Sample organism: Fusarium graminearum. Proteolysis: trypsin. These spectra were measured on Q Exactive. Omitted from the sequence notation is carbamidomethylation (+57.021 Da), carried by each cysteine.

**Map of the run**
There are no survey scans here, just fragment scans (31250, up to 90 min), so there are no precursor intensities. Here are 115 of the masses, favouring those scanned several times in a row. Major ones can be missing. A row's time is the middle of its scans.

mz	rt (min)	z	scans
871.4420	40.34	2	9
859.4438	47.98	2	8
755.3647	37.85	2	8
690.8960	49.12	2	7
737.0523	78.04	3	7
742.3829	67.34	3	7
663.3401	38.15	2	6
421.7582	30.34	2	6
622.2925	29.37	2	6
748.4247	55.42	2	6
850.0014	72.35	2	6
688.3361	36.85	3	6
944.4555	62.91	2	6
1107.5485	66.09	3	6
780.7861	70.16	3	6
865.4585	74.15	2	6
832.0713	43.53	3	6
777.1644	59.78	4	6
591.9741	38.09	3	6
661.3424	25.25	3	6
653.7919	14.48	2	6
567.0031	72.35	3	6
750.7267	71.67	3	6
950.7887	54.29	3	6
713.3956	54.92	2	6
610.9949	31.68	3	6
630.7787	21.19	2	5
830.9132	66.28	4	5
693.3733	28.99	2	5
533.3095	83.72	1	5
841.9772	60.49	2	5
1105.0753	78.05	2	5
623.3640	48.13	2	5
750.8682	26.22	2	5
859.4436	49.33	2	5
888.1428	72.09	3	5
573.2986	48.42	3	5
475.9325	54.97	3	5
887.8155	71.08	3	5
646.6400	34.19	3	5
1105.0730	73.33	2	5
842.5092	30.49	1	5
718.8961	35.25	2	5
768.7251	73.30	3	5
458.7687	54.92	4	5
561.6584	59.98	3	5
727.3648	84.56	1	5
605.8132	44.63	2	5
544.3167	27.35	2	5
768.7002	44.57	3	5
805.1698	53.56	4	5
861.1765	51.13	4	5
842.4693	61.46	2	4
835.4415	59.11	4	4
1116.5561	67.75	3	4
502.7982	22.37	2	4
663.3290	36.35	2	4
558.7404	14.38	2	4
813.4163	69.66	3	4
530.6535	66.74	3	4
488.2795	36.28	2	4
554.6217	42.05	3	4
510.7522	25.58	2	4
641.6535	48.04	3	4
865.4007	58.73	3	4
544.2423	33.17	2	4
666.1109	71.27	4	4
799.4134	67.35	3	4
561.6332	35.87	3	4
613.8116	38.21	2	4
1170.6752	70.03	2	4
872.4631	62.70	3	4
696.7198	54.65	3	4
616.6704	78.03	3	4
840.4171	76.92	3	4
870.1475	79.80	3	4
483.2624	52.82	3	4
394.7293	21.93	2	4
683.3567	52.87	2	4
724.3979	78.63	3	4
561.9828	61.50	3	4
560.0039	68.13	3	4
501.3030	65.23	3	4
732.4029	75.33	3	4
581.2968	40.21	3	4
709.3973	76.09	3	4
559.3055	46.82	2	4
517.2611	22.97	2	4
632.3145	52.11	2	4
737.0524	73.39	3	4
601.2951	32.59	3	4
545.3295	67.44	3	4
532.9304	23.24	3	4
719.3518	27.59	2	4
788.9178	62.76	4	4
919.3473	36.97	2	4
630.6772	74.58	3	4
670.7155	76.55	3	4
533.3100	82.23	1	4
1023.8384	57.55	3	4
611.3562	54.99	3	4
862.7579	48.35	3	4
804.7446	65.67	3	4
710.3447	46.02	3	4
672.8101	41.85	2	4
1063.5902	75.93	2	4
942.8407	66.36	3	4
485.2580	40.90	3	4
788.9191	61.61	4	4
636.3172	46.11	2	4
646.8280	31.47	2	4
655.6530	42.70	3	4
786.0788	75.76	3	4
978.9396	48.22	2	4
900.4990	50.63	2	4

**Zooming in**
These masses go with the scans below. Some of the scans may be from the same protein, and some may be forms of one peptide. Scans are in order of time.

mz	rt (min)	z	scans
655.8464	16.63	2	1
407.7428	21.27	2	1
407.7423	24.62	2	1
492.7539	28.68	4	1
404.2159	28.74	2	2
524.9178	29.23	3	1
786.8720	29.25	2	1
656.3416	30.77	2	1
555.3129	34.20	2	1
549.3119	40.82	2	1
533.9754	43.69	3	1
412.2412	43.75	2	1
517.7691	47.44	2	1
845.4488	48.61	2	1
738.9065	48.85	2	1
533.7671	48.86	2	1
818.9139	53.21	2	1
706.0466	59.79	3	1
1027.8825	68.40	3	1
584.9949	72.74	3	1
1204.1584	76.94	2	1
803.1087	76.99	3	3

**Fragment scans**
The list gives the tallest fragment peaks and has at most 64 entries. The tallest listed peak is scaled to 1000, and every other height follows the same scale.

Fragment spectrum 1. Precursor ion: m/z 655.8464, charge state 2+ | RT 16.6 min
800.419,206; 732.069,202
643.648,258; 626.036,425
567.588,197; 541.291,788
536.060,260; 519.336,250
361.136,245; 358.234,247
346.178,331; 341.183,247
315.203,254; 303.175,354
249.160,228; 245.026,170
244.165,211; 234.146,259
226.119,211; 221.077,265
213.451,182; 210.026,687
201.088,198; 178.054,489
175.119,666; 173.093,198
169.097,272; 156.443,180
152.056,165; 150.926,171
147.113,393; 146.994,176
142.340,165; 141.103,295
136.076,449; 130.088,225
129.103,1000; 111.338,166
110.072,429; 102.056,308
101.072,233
Peak annotations: no assignments
What it could be: not identified

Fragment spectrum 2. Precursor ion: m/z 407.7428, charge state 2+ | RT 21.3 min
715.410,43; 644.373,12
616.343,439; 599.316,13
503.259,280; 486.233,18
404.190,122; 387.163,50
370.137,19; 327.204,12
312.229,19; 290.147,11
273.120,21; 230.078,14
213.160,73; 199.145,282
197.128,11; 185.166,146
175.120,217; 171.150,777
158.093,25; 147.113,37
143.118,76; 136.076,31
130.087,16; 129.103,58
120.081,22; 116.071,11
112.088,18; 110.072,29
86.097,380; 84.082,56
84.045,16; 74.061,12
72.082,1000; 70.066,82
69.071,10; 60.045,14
Peak annotations: 175.120 (y1 +R), 290.147 (y2 +D), 404.190 (y3 +N), 503.259 (y4 +V), 616.343 (y5 +I), 715.410 (y6 +V), 199.145 (b2 +VV), 312.229 (b3 +I), 158.093 (y1-NH3), 273.120 (y2-NH3), 387.163 (y3-NH3), 486.233 (y4-NH3), 599.316 (y5-NH3), 171.150 (a2), 185.166 (int VI-CO), 213.160 (int VI), 230.078 (int ND), 327.204 (int IVN), 72.082 (imm V), 86.097 (imm L/I), 112.088 (imm R-NH3)
What it could be:
- VVIVNDR: 0.99
Source protein: AMP-dependent synthetase/ligase domain-containing protein (FUG_LOCUS588, A0A2H3FY02, Gibberella zeae)

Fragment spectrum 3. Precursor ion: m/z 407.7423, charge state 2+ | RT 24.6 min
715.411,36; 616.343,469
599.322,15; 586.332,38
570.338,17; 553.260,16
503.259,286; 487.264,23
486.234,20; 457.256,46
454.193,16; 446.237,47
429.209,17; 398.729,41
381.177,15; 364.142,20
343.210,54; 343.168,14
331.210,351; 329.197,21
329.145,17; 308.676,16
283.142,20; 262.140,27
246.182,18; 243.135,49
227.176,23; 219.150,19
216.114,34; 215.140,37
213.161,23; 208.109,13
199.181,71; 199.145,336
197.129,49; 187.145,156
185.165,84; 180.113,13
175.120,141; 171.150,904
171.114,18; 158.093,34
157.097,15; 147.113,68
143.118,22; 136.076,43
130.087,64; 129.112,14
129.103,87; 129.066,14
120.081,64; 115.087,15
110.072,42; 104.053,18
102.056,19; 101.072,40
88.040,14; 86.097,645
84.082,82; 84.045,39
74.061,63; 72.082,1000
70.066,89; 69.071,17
The same precursor as scan 2, but 3 min later. Recurring here: that scan's b2, y1, y4, y5 and y6.
Peak annotations: 175.120 (y1 +R), 503.259 (y4 +VND), 616.343 (y5 +I), 308.676 (y5(2+)), 715.411 (y6 +V), 199.145 (b2 +VV), 158.093 (y1-NH3), 486.234 (y4-NH3), 599.322 (y5-NH3), 171.150 (a2), 185.165 (int VI-CO), 213.161 (int VI), 329.145 (int VND), 72.082 (imm V), 86.097 (imm L/I), 88.040 (imm D)
What it could be:
- VVIVNDR: 0.95
Source protein: AMP-dependent synthetase/ligase domain-containing protein (FUG_LOCUS588, A0A2H3FY02, Gibberella zeae)

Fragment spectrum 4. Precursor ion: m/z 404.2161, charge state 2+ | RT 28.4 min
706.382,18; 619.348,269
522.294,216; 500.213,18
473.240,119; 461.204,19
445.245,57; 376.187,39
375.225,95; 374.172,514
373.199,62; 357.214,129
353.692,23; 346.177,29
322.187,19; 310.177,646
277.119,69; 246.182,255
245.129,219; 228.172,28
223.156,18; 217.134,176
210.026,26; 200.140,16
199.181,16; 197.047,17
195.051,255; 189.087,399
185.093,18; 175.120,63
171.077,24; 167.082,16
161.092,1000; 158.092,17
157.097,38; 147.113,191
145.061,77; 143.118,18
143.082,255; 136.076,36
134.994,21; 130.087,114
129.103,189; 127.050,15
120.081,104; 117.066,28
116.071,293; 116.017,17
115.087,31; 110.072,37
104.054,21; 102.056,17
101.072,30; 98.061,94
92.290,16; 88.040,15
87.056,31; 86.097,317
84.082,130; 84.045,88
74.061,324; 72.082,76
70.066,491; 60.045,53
Peak annotations: 147.113 (y1 +K), 246.182 (y2 +V), 375.225 (y3 +E), 522.294 (y4 +F), 619.348 (y5 +P), 310.177 (y5(2+)), 706.382 (y6 +S), 353.692 (y6(2+)), 189.087 (b2 +TS), 129.103 (y1-H2O), 130.087 (y1-NH3), 228.172 (y2-H2O), 357.214 (y3-H2O), 171.077 (b2-H2O), 74.061 (a1), 161.092 (a2), 157.097 (int SP-CO), 167.082 (int SP-H2O), 185.093 (int SP), 217.134 (int PF-CO), 245.129 (int PF), 277.119 (int FE), 374.172 (int PFE), 376.187 (int FEV), 461.204 (int SPFE), 473.240 (int PFEV), 60.045 (imm S), 70.066 (imm P), 72.082 (imm V), 84.045 (imm E-H2O), 84.082 (imm K-NH3), 102.056 (imm E), 120.081 (imm F)
What it could be:
- TSPFEVK: 0.99
Source protein: Chromosome 2, complete genome (FG04010.1, I1S660, Gibberella zeae)

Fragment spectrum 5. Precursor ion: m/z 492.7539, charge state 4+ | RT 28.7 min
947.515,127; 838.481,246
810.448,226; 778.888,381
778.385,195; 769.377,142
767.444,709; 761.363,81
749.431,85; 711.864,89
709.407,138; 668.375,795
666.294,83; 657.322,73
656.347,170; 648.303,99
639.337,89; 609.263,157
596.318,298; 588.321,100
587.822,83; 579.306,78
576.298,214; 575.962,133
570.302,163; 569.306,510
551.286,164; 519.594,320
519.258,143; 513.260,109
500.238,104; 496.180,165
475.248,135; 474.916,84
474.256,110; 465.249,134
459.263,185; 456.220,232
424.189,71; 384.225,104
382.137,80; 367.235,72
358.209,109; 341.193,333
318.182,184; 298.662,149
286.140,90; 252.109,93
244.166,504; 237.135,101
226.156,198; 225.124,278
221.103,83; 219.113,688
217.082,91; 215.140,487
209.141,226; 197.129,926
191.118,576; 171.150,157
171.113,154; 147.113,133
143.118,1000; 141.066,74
Peak annotations: 147.113 (y1 +K), 244.166 (y2 +P), 358.209 (y3 +N), 459.263 (y4 +T), 596.318 (y5 +H), 298.662 (y5(2+)), 709.407 (y6 +L), 237.135 (y6(3+)), 810.448 (y7 +T), 947.515 (y8 +H), 474.256 (y8(2+)), 587.822 (y10(2+) +NL), 656.347 (y11(2+) +H), 778.385 (y13(2+) +DE), 519.258 (y13(3+)), 575.962 (y15(3+) +GI), 226.156 (y2-H2O), 465.249 (y8-H2O(2+)), 579.306 (y10-NH3(2+)), 711.864 (y12-H2O(2+)), 769.377 (y13-H2O(2+)), 225.124 (b2-H2O), 215.140 (a2), 286.140 (int GID), 382.137 (int DEH), 496.180 (int DEHN), 576.298 (y15(3+) iso1), 588.321 (y10(2+) iso1)
What it could be:
- ELGIDEHNLHTLHTNPK: 0.99
Source protein: AMP-dependent synthetase/ligase domain-containing protein (FUG_LOCUS588, A0A2H3FY02, Gibberella zeae)

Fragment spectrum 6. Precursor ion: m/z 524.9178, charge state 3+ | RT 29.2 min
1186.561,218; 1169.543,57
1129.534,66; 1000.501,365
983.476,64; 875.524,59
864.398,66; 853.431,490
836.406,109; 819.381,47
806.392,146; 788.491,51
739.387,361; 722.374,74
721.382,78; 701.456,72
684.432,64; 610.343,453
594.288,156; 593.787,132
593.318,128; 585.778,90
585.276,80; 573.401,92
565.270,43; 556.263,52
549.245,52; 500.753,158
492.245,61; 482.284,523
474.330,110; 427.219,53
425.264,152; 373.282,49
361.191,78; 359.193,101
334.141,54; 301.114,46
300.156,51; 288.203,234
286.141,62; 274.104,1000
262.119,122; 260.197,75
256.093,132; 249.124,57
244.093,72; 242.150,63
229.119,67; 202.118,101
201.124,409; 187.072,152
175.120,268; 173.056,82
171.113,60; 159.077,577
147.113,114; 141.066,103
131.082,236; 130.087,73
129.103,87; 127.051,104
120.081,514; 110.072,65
Peak annotations: 175.120 (y1 +R), 288.203 (y2 +L), 425.264 (y3 +H), 482.284 (y4 +G), 610.343 (y5 +Q), 739.387 (y6 +E), 853.431 (y7 +N), 427.219 (y7(2+)), 1000.501 (y8 +F), 500.753 (y8(2+)), 1129.534 (y9 +E), 565.270 (y9(2+)), 1186.561 (y10 +G), 593.787 (y10(2+)), 159.077 (b2 +TG), 274.104 (b3 +D), 593.318 (y5-NH3), 721.382 (y6-H2O), 361.191 (y6-H2O(2+)), 836.406 (y7-NH3), 983.476 (y8-NH3), 1169.543 (y10-NH3), 585.276 (y10-NH3(2+)), 141.066 (b2-H2O), 256.093 (b3-H2O), 131.082 (a2), 171.113 (int IG), 173.056 (int GD), 187.072 (int GE), 201.124 (int DI-CO), 229.119 (int DI), 244.093 (int NE), 262.119 (int FN), 286.141 (int GDI), 300.156 (int IGE), 334.141 (int GEF), 110.072 (imm H), 120.081 (imm F), 585.778 (y10-NH3(2+) iso1), 594.288 (y10(2+) iso1)
What it could be:
- TGDIGEFNEQGHLR: 0.99
Source protein: AMP-dependent synthetase/ligase domain-containing protein (FUG_LOCUS588, A0A2H3FY02, Gibberella zeae)

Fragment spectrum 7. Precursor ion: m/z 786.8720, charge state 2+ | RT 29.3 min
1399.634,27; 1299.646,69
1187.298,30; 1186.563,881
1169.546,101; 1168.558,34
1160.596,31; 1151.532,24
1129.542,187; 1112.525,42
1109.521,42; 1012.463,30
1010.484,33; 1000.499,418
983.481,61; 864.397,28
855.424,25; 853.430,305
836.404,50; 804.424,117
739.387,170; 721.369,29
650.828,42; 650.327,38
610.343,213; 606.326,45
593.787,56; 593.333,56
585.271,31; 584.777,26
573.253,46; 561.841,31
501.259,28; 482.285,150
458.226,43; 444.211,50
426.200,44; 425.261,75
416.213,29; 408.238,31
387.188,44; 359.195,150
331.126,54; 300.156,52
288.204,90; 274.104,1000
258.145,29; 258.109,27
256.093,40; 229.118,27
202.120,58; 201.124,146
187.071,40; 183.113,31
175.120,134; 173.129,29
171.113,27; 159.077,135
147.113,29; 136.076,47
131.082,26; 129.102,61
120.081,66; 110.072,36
Same neutral mass as scan 6, in a different charge state and at about the same time. Shared peaks include scan 6's y4, y5, y6, y7, y8, y9, y10 and y10(2+).
Peak annotations: 175.120 (y1 +R), 288.204 (y2 +L), 425.261 (y3 +H), 482.285 (y4 +G), 610.343 (y5 +Q), 739.387 (y6 +E), 853.430 (y7 +N), 1000.499 (y8 +F), 1129.542 (y9 +E), 1186.563 (y10 +G), 593.787 (y10(2+)), 1299.646 (y11 +I), 650.327 (y11(2+)), 159.077 (b2 +TG), 274.104 (b3 +D), 387.188 (b4 +I), 444.211 (b5 +G), 573.253 (b6 +E), 408.238 (y3-NH3), 721.369 (y6-H2O), 836.404 (y7-NH3), 983.481 (y8-NH3), 1112.525 (y9-NH3), 1168.558 (y10-H2O), 1169.546 (y10-NH3), 584.777 (y10-H2O(2+)), 585.271 (y10-NH3(2+)), 256.093 (b3-H2O), 426.200 (b5-H2O), 131.082 (a2), 359.195 (a4), 416.213 (a5), 171.113 (int IG), 187.071 (int GE), 201.124 (int DI-CO), 229.118 (int DI), 258.109 (int EQ), 300.156 (int IGE), 110.072 (imm H), 120.081 (imm F), 650.828 (y11(2+) iso1)
What it could be:
- TGDIGEFNEQGHLR: 0.99
Source protein: AMP-dependent synthetase/ligase domain-containing protein (FUG_LOCUS588, A0A2H3FY02, Gibberella zeae)

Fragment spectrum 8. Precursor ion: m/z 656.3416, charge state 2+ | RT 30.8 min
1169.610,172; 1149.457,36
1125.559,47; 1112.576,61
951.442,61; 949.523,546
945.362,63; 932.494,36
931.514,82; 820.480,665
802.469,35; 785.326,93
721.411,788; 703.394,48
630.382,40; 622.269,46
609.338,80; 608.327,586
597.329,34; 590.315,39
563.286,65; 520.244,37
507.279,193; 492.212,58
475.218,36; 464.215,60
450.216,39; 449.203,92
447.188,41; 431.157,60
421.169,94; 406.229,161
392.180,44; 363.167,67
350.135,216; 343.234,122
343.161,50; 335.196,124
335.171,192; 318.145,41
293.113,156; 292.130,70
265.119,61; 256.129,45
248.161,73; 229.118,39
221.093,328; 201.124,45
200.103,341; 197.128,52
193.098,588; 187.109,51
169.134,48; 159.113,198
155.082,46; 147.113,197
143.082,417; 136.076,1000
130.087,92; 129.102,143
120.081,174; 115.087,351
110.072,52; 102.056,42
Peak annotations: 147.113 (y1 +K), 248.161 (y2 +T), 335.196 (y3 +S), 406.229 (y4 +A), 507.279 (y5 +T), 608.327 (y6 +T), 721.411 (y7 +I), 820.480 (y8 +V), 949.523 (y9 +E), 1112.576 (y10 +Y), 1169.610 (y11 +G), 143.082 (b2 +AA), 200.103 (b3 +G), 363.167 (b4 +Y), 492.212 (b5 +E), 129.102 (y1-H2O), 130.087 (y1-NH3), 590.315 (y6-H2O), 703.394 (y7-H2O), 802.469 (y8-H2O), 931.514 (y9-H2O), 932.494 (y9-NH3), 115.087 (a2), 335.171 (a4), 464.215 (a5), 193.098 (int GY-CO), 201.124 (int EV-CO), 221.093 (int GY), 229.118 (int EV), 265.119 (int YE-CO), 292.130 (int AGY), 293.113 (int YE), 350.135 (int GYE), 392.180 (int YEV), 449.203 (int GYEV), 102.056 (imm E), 136.076 (imm Y)
What it could be:
- AAGYEVITTASTK: 0.99
Source protein: Chromosome 2, complete genome (FG04010.1, I1S660, Gibberella zeae)

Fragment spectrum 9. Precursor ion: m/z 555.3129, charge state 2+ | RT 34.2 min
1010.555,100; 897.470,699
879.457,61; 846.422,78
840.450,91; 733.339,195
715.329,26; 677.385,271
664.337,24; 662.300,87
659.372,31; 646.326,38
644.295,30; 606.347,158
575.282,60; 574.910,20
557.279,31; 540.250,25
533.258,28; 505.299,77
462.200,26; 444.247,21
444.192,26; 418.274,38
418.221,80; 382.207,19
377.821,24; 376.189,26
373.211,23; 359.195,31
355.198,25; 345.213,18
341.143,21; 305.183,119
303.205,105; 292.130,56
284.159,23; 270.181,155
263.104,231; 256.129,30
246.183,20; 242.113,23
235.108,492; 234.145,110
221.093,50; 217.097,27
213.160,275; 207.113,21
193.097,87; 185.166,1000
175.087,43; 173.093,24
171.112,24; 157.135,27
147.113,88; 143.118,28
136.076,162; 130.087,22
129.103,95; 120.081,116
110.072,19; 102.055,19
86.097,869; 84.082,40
Peak annotations: 147.113 (y1 +K), 234.145 (y2 +S), 305.183 (y3 +A), 505.299 (y5 +SL), 606.347 (y6 +T), 677.385 (y7 +A), 840.450 (y8 +Y), 897.470 (y9 +G), 1010.555 (y10 +L), 213.160 (b2 +VL), 270.181 (b3 +G), 129.103 (y1-H2O), 130.087 (y1-NH3), 659.372 (y7-H2O), 879.457 (y9-H2O), 185.166 (a2), 143.118 (int LG-CO), 171.112 (int LG), 173.093 (int AT), 193.097 (int GY-CO), 207.113 (int YA-CO), 221.093 (int GY), 235.108 (int YA), 292.130 (int GYA), 359.195 (int SLAS), 373.211 (int ATSL), 84.082 (imm K-NH3), 86.097 (imm L/I), 136.076 (imm Y)
What it could be:
- VLGYATSLASK: 0.99
Source protein: Chromosome 2, complete genome (FG04010.1, I1S660, Gibberella zeae)

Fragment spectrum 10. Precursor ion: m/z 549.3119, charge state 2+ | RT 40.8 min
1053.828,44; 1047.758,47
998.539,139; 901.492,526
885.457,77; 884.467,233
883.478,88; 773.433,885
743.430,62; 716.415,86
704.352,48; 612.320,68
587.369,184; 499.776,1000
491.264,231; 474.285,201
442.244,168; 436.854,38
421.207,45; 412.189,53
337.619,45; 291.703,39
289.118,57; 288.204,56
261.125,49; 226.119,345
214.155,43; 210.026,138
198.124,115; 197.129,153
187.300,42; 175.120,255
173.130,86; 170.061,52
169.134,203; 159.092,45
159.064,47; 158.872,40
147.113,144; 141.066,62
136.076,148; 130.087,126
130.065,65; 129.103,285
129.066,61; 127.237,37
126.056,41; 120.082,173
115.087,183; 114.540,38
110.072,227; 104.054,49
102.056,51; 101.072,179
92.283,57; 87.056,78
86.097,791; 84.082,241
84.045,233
Peak annotations: 175.120 (y1 +R), 288.204 (y2 +I), 474.285 (y3 +W), 587.369 (y4 +I), 716.415 (y5 +E), 773.433 (y6 +G), 901.492 (y7 +Q), 998.539 (y8 +P), 499.776 (y8(2+)), 197.129 (b2 +VP), 883.478 (y7-H2O), 884.467 (y7-NH3), 442.244 (y7-H2O(2+)), 491.264 (y8-NH3(2+)), 169.134 (a2), 198.124 (int PQ-CO), 226.119 (int PQ), 84.045 (imm E-H2O), 86.097 (imm L/I), 101.072 (imm Q), 102.056 (imm E), 159.092 (imm W)
What it could be:
- VPQGEIWIR: 0.90
Source protein: AMP-dependent synthetase/ligase domain-containing protein (FUG_LOCUS588, A0A2H3FY02, Gibberella zeae)

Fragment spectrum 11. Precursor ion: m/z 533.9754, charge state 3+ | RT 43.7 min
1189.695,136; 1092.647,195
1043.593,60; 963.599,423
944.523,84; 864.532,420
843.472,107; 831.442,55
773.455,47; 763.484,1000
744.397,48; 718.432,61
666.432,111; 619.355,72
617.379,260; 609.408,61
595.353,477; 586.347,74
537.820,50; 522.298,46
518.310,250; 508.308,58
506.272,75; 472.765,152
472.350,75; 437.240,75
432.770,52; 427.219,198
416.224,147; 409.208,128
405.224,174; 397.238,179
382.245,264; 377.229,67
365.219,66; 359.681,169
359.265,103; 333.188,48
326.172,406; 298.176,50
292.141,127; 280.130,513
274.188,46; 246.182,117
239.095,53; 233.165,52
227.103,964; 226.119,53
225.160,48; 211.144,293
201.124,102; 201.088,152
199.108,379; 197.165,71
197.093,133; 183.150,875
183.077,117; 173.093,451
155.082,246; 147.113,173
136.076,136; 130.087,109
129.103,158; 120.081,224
Peak annotations: 147.113 (y1 +K), 246.182 (y2 +V), 359.265 (y3 +L), 472.350 (y4 +I), 609.408 (y5 +H), 666.432 (y6 +G), 763.484 (y7 +P), 382.245 (y7(2+)), 864.532 (y8 +T), 432.770 (y8(2+)), 963.599 (y9 +V), 1092.647 (y10 +E), 1189.695 (y11 +P), 595.353 (y11(2+)), 201.088 (b2 +EA), 129.103 (y1-H2O), 130.087 (y1-NH3), 537.820 (y10-H2O(2+)), 586.347 (y11-H2O(2+)), 183.077 (b2-H2O), 280.130 (b3-H2O), 173.093 (a2), 155.082 (int PG), 183.150 (int PL-CO), 199.108 (int TP), 201.124 (int VT), 211.144 (int PL), 227.103 (int PE), 292.141 (int PGH), 298.176 (int VTP), 326.172 (int PEV), 405.224 (int PGHI), 427.219 (int PEVT), 437.240 (int PLPE), 518.310 (int PGHIL), 617.379 (int PGHILV)
What it could be:
- EAPLPEVTPGHILVK: 0.99
Source protein: Chromosome 2, complete genome (FG04010.1, I1S660, Gibberella zeae)

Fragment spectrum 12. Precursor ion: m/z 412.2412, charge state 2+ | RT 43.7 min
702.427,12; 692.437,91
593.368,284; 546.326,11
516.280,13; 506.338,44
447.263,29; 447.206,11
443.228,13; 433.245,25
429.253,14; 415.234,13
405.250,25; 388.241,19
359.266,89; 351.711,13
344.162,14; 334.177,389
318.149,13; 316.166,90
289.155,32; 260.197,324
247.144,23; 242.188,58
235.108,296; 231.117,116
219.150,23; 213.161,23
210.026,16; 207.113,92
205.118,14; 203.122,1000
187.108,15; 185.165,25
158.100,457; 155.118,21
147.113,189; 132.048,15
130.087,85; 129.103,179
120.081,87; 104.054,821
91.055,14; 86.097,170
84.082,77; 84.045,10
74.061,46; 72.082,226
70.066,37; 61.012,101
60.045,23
Peak annotations: 147.113 (y1 +K), 260.197 (y2 +L), 359.266 (y3 +V), 506.338 (y4 +F), 593.368 (y5 +S), 692.437 (y6 +V), 231.117 (b2 +MV), 318.149 (b3 +S), 129.103 (y1-H2O), 130.087 (y1-NH3), 242.188 (y2-H2O), 447.206 (b4-H2O), 203.122 (a2), 185.165 (int VL-CO), 187.108 (int VS), 207.113 (int SF-CO), 213.161 (int VL), 219.150 (int FV-CO), 235.108 (int SF), 247.144 (int FV), 316.166 (int VSF-H2O), 334.177 (int VSF), 433.245 (int VSFV), 447.263 (int SFVL), 60.045 (imm S), 72.082 (imm V), 84.082 (imm K-NH3), 86.097 (imm L/I), 104.054 (imm M), 120.081 (imm F)
What it could be:
- MVSFVLK: 0.99
Source protein: AMP-dependent synthetase/ligase domain-containing protein (FUG_LOCUS588, A0A2H3FY02, Gibberella zeae)

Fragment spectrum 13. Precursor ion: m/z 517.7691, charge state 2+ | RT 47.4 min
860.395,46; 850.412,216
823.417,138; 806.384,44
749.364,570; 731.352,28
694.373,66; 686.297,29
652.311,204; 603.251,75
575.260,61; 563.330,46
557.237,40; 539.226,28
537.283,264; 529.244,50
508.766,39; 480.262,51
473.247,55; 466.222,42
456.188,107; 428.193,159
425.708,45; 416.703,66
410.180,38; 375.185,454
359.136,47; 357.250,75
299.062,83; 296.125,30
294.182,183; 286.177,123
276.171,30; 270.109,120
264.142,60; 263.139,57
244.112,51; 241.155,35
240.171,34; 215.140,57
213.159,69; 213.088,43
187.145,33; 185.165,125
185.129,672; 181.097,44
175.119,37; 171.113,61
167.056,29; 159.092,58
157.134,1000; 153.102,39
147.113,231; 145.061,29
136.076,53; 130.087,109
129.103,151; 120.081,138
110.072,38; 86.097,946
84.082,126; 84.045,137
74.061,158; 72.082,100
Peak annotations: 147.113 (y1 +K), 294.182 (y2 +F), 480.262 (y3 +W), 537.283 (y4 +G), 652.311 (y5 +D), 749.364 (y6 +P), 375.185 (y6(2+)), 850.412 (y7 +T), 425.708 (y7(2+)), 185.129 (b2 +AL), 286.177 (b3 +T), 129.103 (y1-H2O), 130.087 (y1-NH3), 276.171 (y2-H2O), 731.352 (y6-H2O), 416.703 (y7-H2O(2+)), 473.247 (y8-H2O(2+)), 157.134 (a2), 508.766 (prec-H2O(2+)), 187.145 (int LT-CO), 213.088 (int PD), 215.140 (int LT), 270.109 (int PDG), 359.136 (int DGW), 456.188 (int PDGW), 74.061 (imm T), 84.082 (imm K-NH3), 86.097 (imm L/I), 120.081 (imm F), 159.092 (imm W)
What it could be:
- ALTPDGWFK: 0.99
Source protein: AMP-dependent synthetase/ligase domain-containing protein (FUG_LOCUS588, A0A2H3FY02, Gibberella zeae)

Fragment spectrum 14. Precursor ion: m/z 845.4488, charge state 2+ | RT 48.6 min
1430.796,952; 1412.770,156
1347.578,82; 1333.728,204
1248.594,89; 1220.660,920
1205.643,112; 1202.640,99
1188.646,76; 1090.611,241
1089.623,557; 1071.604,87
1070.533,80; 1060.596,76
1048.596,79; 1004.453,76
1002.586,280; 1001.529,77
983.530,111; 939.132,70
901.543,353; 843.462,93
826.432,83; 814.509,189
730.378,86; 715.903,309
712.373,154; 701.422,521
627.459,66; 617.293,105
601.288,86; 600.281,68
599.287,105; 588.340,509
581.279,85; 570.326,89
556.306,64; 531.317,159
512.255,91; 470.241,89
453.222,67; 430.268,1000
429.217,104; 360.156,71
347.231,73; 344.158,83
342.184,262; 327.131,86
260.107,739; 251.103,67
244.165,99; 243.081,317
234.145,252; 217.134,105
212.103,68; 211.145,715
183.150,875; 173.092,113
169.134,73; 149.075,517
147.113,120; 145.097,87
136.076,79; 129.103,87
Peak annotations: 147.113 (y1 +K), 234.145 (y2 +S), 430.268 (y4 +PV), 531.317 (y5 +T), 588.340 (y6 +G), 701.422 (y7 +I), 814.509 (y8 +I), 901.543 (y9 +S), 1002.586 (y10 +T), 1089.623 (y11 +S), 1220.660 (y12 +M), 1333.728 (y13 +I), 1430.796 (y14 +P), 715.903 (y14(2+)), 260.107 (b2 +MQ), 470.241 (b4 +PI), 601.288 (b5 +M), 129.103 (y1-H2O), 570.326 (y6-H2O), 1071.604 (y11-H2O), 1202.640 (y12-H2O), 1412.770 (y14-H2O), 243.081 (b2-NH3), 453.222 (b4-NH3), 183.150 (int PI-CO), 211.145 (int PI), 342.184 (int PIM), 429.217 (int PIMS)
What it could be:
- MQPIMSTSIIGTPVSK: 0.99
Source protein: Chromosome 2, complete genome (FG04010.1, I1S660, Gibberella zeae)

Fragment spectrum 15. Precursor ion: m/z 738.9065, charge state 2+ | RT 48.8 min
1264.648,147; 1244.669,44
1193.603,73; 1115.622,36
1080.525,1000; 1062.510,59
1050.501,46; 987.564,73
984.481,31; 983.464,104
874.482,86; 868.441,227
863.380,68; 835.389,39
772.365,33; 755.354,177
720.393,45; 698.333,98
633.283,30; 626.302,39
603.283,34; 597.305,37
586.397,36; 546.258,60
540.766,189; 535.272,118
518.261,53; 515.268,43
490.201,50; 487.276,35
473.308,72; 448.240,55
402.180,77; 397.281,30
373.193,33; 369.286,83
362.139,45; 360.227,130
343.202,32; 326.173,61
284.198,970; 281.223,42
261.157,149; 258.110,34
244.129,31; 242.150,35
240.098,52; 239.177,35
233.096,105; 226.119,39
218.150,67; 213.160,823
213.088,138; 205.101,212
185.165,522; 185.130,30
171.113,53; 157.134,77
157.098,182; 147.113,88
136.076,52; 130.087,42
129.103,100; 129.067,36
Peak annotations: 147.113 (y1 +K), 218.150 (y2 +A), 448.240 (y4 +TE), 535.272 (y5 +S), 698.333 (y6 +Y), 755.354 (y7 +G), 868.441 (y8 +L), 983.464 (y9 +D), 1080.525 (y10 +P), 540.766 (y10(2+)), 1193.603 (y11 +L), 597.305 (y11(2+)), 1264.648 (y12 +A), 213.160 (b2 +LV), 284.198 (b3 +A), 397.281 (b4 +L), 129.103 (y1-H2O), 130.087 (y1-NH3), 1062.510 (y10-H2O), 185.165 (a2), 369.286 (a4), 157.134 (int AL-CO), 171.113 (int VA), 185.130 (int AL), 213.088 (int PD), 326.173 (int LPD), 546.258 (int PDLGY), 136.076 (imm Y)
What it could be:
- LVALPDLGYSTEAK: 0.90
Source protein: AMP-dependent synthetase/ligase domain-containing protein (FUG_LOCUS588, A0A2H3FY02, Gibberella zeae)
Probably co-isolated: TMEQLCQLIVNK (2+, m/z 738.88): 233.096 (b2), 261.157 (y2), 360.227 (y3), 362.139 (b3), 473.308 (y4), 603.283 (b5), 874.482 (y7), 987.564 (y8), 1115.622 (y9), 1244.669 (y10)

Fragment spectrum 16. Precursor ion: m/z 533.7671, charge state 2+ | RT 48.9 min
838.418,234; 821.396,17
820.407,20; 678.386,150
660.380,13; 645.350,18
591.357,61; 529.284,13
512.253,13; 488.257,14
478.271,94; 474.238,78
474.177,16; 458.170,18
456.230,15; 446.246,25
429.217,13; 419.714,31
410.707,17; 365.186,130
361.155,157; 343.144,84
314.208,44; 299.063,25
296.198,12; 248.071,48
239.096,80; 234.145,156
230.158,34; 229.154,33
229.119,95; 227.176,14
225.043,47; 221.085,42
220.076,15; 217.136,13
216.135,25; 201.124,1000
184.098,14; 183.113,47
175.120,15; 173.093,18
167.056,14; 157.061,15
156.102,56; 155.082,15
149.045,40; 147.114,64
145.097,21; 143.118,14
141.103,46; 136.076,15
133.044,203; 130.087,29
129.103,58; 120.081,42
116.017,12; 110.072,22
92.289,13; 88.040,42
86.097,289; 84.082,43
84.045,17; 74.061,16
Peak annotations: 147.114 (y1 +K), 234.145 (y2 +S), 365.186 (y3 +M), 478.271 (y4 +L), 591.357 (y5 +L), 678.386 (y6 +S), 838.418 (y7 +C), 419.714 (y7(2+)), 229.119 (b2 +DI), 129.103 (y1-H2O), 130.087 (y1-NH3), 216.135 (y2-H2O), 660.380 (y6-H2O), 820.407 (y7-H2O), 821.396 (y7-NH3), 410.707 (y7-H2O(2+)), 458.170 (b4-H2O), 88.040 (a1), 201.124 (a2), 361.155 (a3), 220.076 (int CS-CO), 227.176 (int LL), 248.071 (int CS), 296.198 (int SLL-H2O), 314.208 (int SLL), 474.238 (int ICSL), 84.082 (imm K-NH3), 86.097 (imm L/I), 133.044 (imm C(cam))
What it could be:
- DICSLLMSK: 0.99
Source protein: Chromosome 2, complete genome (FG04010.1, I1S660, Gibberella zeae)

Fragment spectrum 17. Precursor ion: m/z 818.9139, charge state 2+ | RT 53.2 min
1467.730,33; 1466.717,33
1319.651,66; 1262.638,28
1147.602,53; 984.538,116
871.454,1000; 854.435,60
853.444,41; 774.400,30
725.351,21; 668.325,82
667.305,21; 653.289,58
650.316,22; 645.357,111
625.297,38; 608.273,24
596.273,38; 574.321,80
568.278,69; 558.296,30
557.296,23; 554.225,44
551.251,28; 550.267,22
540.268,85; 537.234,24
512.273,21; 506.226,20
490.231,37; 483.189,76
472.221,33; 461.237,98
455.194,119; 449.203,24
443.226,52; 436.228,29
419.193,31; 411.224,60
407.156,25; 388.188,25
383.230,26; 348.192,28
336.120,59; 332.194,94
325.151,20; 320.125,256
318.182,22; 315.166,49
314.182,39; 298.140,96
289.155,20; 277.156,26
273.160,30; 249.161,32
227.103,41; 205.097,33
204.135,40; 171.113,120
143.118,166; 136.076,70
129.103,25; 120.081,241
Peak annotations: 204.135 (y2 +GK), 332.194 (y3 +Q), 461.237 (y4 +E), 574.321 (y5 +L), 645.357 (y6 +A), 774.400 (y7 +E), 871.454 (y8 +P), 436.228 (y8(2+)), 984.538 (y9 +I), 1147.602 (y10 +Y), 1262.638 (y11 +D), 1319.651 (y12 +G), 1466.717 (y13 +F), 171.113 (b2 +AV), 318.182 (b3 +F), 490.231 (b5 +GD), 653.289 (b6 +Y), 129.103 (y1-H2O), 314.182 (y3-H2O), 315.166 (y3-NH3), 443.226 (y4-H2O), 557.296 (y5-NH3), 853.444 (y8-H2O), 854.435 (y8-NH3), 725.351 (y13-NH3(2+)), 472.221 (b5-H2O), 143.118 (a2), 625.297 (a6), 205.097 (int FG), 227.103 (int PE), 249.161 (int YI-CO), 277.156 (int YI), 298.140 (int PEA), 320.125 (int FGD), 336.120 (int GDY), 411.224 (int IPEA), 419.193 (int VFGD), 449.203 (int GDYI), 483.189 (int FGDY), 540.268 (int PEALE), 668.325 (int PEALEQ), 120.081 (imm F), 136.076 (imm Y), 1467.730 (y13 iso1)
What it could be:
- AVFGDYIPEALEQGK: 0.99
Source protein: Chromosome 2, complete genome (FG04010.1, I1S660, Gibberella zeae)

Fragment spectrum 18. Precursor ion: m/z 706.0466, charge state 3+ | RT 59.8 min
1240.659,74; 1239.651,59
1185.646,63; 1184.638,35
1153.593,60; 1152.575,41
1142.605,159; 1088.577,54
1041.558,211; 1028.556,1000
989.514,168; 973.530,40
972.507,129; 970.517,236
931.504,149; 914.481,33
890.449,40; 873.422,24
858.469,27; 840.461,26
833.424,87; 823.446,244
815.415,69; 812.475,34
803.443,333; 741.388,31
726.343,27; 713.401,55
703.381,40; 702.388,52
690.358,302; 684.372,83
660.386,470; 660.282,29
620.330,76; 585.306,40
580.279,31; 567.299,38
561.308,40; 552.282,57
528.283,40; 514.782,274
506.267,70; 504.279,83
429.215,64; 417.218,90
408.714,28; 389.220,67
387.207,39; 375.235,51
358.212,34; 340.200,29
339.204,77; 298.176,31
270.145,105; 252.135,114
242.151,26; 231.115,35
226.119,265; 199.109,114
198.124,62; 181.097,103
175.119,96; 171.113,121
Peak annotations: 175.119 (y1 +R), 375.235 (y3 +TV), 504.279 (y4 +E), 690.358 (y5 +W), 803.443 (y6 +I), 931.504 (y7 +Q), 1028.556 (y8 +P), 514.782 (y8(2+)), 1184.638 (y10 +GV), 702.388 (b6), 833.424 (b7 +M), 417.218 (b7(2+)), 989.514 (b9 +VG), 1088.577 (b10 +V), 1185.646 (b11 +P), 358.212 (y3-NH3), 506.267 (y8-NH3(2+)), 387.207 (b3-H2O), 585.306 (b5-H2O), 684.372 (b6-H2O), 815.415 (b7-H2O), 914.481 (b8-H2O), 171.113 (int PT-CO), 181.097 (int PT-H2O), 198.124 (int PQ-CO), 199.109 (int PT), 226.119 (int PQ), 231.115 (int VM), 242.151 (int QI), 298.176 (int PTV), 339.204 (int PQI), 429.215 (int IWE), 528.283 (int PTVMV)
What it could be:
- EFKPTVMVGVPQIWETVR: 0.99
Source protein: AMP-dependent synthetase/ligase domain-containing protein (FUG_LOCUS588, A0A2H3FY02, Gibberella zeae)

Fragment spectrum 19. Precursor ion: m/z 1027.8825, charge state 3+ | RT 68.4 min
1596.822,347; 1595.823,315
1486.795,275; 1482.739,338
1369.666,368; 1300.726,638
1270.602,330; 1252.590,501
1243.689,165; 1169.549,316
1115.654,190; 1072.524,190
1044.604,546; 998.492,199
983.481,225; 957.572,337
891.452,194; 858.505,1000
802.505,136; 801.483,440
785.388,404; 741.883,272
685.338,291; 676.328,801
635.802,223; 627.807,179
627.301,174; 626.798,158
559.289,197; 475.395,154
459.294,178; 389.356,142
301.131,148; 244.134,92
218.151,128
Peak annotations: 218.151 (y2 +AK), 459.294 (y4 +QL), 801.483 (y8), 858.505 (y9 +G), 957.572 (y10 +V), 1044.604 (y11 +S), 1115.654 (y12 +A), 1243.689 (y14 +GA), 1300.726 (y15 +G), 1486.795 (y16 +W), 559.289 (b5), 785.388 (b7 +PE), 983.481 (b9 +PT), 1169.549 (b11 +GE), 1270.602 (b12 +T), 1369.666 (b13 +V), 1482.739 (b14 +L), 1595.823 (b15 +I), 1252.590 (b12-H2O), 301.131 (int WGG), 1596.822 (b15 iso1)
What it could be:
- FPSLNPEPTGETVLIWGGAASVGGTAIQLAK: 0.55
- PFSLNPEPTGETVLIWGGAASVGGTAIQLAK: 0.45
The peaks leave doubt about the order of one residue pair.
Source protein: Chromosome 2, complete genome (FG04010.1, I1S660, Gibberella zeae), if the peptide is right

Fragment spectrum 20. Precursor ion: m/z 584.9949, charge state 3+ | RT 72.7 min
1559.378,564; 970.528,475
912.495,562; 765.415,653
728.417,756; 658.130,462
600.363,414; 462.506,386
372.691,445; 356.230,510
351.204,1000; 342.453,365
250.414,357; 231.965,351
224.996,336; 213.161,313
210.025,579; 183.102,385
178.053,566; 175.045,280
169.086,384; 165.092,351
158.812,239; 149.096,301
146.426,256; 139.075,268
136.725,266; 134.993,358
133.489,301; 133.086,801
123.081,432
Peak annotations: 351.204 (y3 +FGK), 765.415 (y7), 912.495 (y8 +F), 356.230 (b3 +NKL), 728.417 (b7)
What it could be:
- NKLPFAGLFDSLVFGK: 0.90
Source protein: AMP-dependent synthetase/ligase domain-containing protein (FUG_LOCUS588, A0A2H3FY02, Gibberella zeae)

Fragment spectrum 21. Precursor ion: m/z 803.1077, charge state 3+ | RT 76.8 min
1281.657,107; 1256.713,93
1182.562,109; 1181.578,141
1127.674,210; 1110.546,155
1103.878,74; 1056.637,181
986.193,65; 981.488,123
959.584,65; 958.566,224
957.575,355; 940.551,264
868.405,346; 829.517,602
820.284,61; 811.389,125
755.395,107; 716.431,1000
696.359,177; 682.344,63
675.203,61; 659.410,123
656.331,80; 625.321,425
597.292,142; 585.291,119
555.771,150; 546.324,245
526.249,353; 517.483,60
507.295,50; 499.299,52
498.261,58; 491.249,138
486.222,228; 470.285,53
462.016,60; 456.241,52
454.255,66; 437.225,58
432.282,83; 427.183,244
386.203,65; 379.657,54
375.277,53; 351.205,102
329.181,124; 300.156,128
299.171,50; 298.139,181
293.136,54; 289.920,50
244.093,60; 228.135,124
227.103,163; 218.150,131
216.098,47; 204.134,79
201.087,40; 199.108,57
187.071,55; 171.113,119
Peak annotations: 218.150 (y2 +AK), 432.282 (y4 +TL), 546.324 (y5 +N), 659.410 (y6 +I), 716.431 (y7 +G), 829.517 (y8 +L), 957.575 (y9 +Q), 1056.637 (y10 +V), 1127.674 (y11 +A), 1256.713 (y12 +E), 171.113 (b2 +AV), 597.292 (b6), 696.359 (b7 +V), 981.488 (b10 +VGE), 940.551 (y9-NH3), 470.285 (y9-H2O(2+)), 187.071 (int GE), 199.108 (int PE-CO), 201.087 (int EA), 216.098 (int NT), 227.103 (int PE), 228.135 (int VQ), 244.093 (int GEG), 298.139 (int PEA), 299.171 (int AVQ), 300.156 (int AEV), 329.181 (int INT), 386.203 (int GINT), 427.183 (int PEAE), 526.249 (int PEAEV), 625.321 (int PEAEVV)
What it could be:
- AVPEAEVVGEGLEAVQLGINTLAK: 0.98
Source protein: Chromosome 2, complete genome (FG04010.1, I1S660, Gibberella zeae)

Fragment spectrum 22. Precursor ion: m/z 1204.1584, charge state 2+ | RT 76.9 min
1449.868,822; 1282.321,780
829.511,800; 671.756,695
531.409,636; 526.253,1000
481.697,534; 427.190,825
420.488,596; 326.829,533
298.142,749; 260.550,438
Peak annotations: 829.511 (y8)
What it could be:
- AVPEAEVVGEGLEAVQLGINTLAK: 0.60
Source protein: Chromosome 2, complete genome (FG04010.1, I1S660, Gibberella zeae), if the peptide is right

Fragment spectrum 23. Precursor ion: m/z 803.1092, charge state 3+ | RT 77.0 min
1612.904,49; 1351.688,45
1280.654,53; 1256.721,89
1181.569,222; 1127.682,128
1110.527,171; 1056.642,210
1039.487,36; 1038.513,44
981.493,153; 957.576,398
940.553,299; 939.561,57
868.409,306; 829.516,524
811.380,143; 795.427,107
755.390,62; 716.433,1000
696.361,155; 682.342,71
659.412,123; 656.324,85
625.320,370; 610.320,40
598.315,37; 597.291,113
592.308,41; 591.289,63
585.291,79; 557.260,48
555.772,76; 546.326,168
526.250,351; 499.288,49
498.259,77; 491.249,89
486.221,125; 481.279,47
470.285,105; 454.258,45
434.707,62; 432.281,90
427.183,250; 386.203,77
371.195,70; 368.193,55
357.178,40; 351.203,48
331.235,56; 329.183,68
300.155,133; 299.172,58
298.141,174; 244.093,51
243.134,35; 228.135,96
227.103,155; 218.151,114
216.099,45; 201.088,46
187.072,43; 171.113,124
The same precursor as scan 21 and at about the same time. Recurring here: scan 21's y5, y6, y7, y8, y9, y10, y11 and y12.
Peak annotations: 218.151 (y2 +AK), 331.235 (y3 +L), 432.281 (y4 +T), 546.326 (y5 +N), 659.412 (y6 +I), 716.433 (y7 +G), 829.516 (y8 +L), 957.576 (y9 +Q), 1056.642 (y10 +V), 1127.682 (y11 +A), 1256.721 (y12 +E), 1612.904 (y16), 171.113 (b2 +AV), 597.291 (b6), 696.361 (b7 +V), 795.427 (b8 +V), 981.493 (b10 +GE), 1038.513 (b11 +G), 1351.688 (b14 +LEA), 939.561 (y9-H2O), 940.553 (y9-NH3), 470.285 (y9-H2O(2+)), 187.072 (int GE), 201.088 (int EA), 216.099 (int NT), 227.103 (int PE), 228.135 (int VQ), 243.134 (int LE), 244.093 (int GEG), 298.141 (int PEA), 299.172 (int AVQ), 300.155 (int AEV), 329.183 (int INT), 357.178 (int GEGL), 371.195 (int GLEA), 386.203 (int GINT), 427.183 (int PEAE), 526.250 (int PEAEV), 625.320 (int PEAEVV)
What it could be:
- AVPEAEVVGEGLEAVQLGINTLAK: 0.98
Source protein: Chromosome 2, complete genome (FG04010.1, I1S660, Gibberella zeae)

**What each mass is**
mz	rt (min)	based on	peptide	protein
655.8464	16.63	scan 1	not assigned	-
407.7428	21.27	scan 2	VVIVNDR	AMP-dependent synthetase/ligase domain-containing protein (A0A2H3FY02)
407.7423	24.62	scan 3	VVIVNDR	AMP-dependent synthetase/ligase domain-containing protein (A0A2H3FY02)
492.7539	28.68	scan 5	ELGIDEHNLHTLHTNPK	AMP-dependent synthetase/ligase domain-containing protein (A0A2H3FY02)
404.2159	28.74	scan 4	TSPFEVK	Chromosome 2, complete genome (I1S660)
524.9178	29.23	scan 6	TGDIGEFNEQGHLR	AMP-dependent synthetase/ligase domain-containing protein (A0A2H3FY02)
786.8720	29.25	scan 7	TGDIGEFNEQGHLR	AMP-dependent synthetase/ligase domain-containing protein (A0A2H3FY02)
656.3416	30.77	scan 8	AAGYEVITTASTK	Chromosome 2, complete genome (I1S660)
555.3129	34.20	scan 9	VLGYATSLASK	Chromosome 2, complete genome (I1S660)
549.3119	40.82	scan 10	VPQGEIWIR	AMP-dependent synthetase/ligase domain-containing protein (A0A2H3FY02)
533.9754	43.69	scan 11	EAPLPEVTPGHILVK	Chromosome 2, complete genome (I1S660)
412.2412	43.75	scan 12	MVSFVLK	AMP-dependent synthetase/ligase domain-containing protein (A0A2H3FY02)
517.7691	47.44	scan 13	ALTPDGWFK	AMP-dependent synthetase/ligase domain-containing protein (A0A2H3FY02)
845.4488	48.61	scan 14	MQPIMSTSIIGTPVSK	Chromosome 2, complete genome (I1S660)
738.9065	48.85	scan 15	LVALPDLGYSTEAK	AMP-dependent synthetase/ligase domain-containing protein (A0A2H3FY02)
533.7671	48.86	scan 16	DICSLLMSK	Chromosome 2, complete genome (I1S660)
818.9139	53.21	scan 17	AVFGDYIPEALEQGK	Chromosome 2, complete genome (I1S660)
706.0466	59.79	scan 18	EFKPTVMVGVPQIWETVR	AMP-dependent synthetase/ligase domain-containing protein (A0A2H3FY02)
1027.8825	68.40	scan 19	FPSLNPEPTGETVLIWGGAASVGGTAIQLAK (uncertain)	Chromosome 2, complete genome (I1S660), if the peptide is right
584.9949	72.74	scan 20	NKLPFAGLFDSLVFGK	AMP-dependent synthetase/ligase domain-containing protein (A0A2H3FY02)
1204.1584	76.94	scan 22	AVPEAEVVGEGLEAVQLGINTLAK (uncertain)	Chromosome 2, complete genome (I1S660), if the peptide is right
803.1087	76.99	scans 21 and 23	AVPEAEVVGEGLEAVQLGINTLAK	Chromosome 2, complete genome (I1S660)

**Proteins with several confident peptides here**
- Scans 2, 3, 5, 6, 7, 10, 12, 13, 15, 18 and 20: 9 peptides of AMP-dependent synthetase/ligase domain-containing protein (FUG_LOCUS588, A0A2H3FY02, Gibberella zeae). These scans cover residues 210-216, 353-370, 401-416, 487-509, 527-549 and 612-635 of its 695 residues.
- Scans 4, 8, 9, 11, 14, 16, 17, 21 and 23: 8 peptides of Chromosome 2, complete genome (FG04010.1, I1S660, Gibberella zeae). These scans cover residues 14-35, 88-98, 183-195, 219-227, 273-303 and 306-329 of its 340 residues. Scans 19 and 22 may belong here too.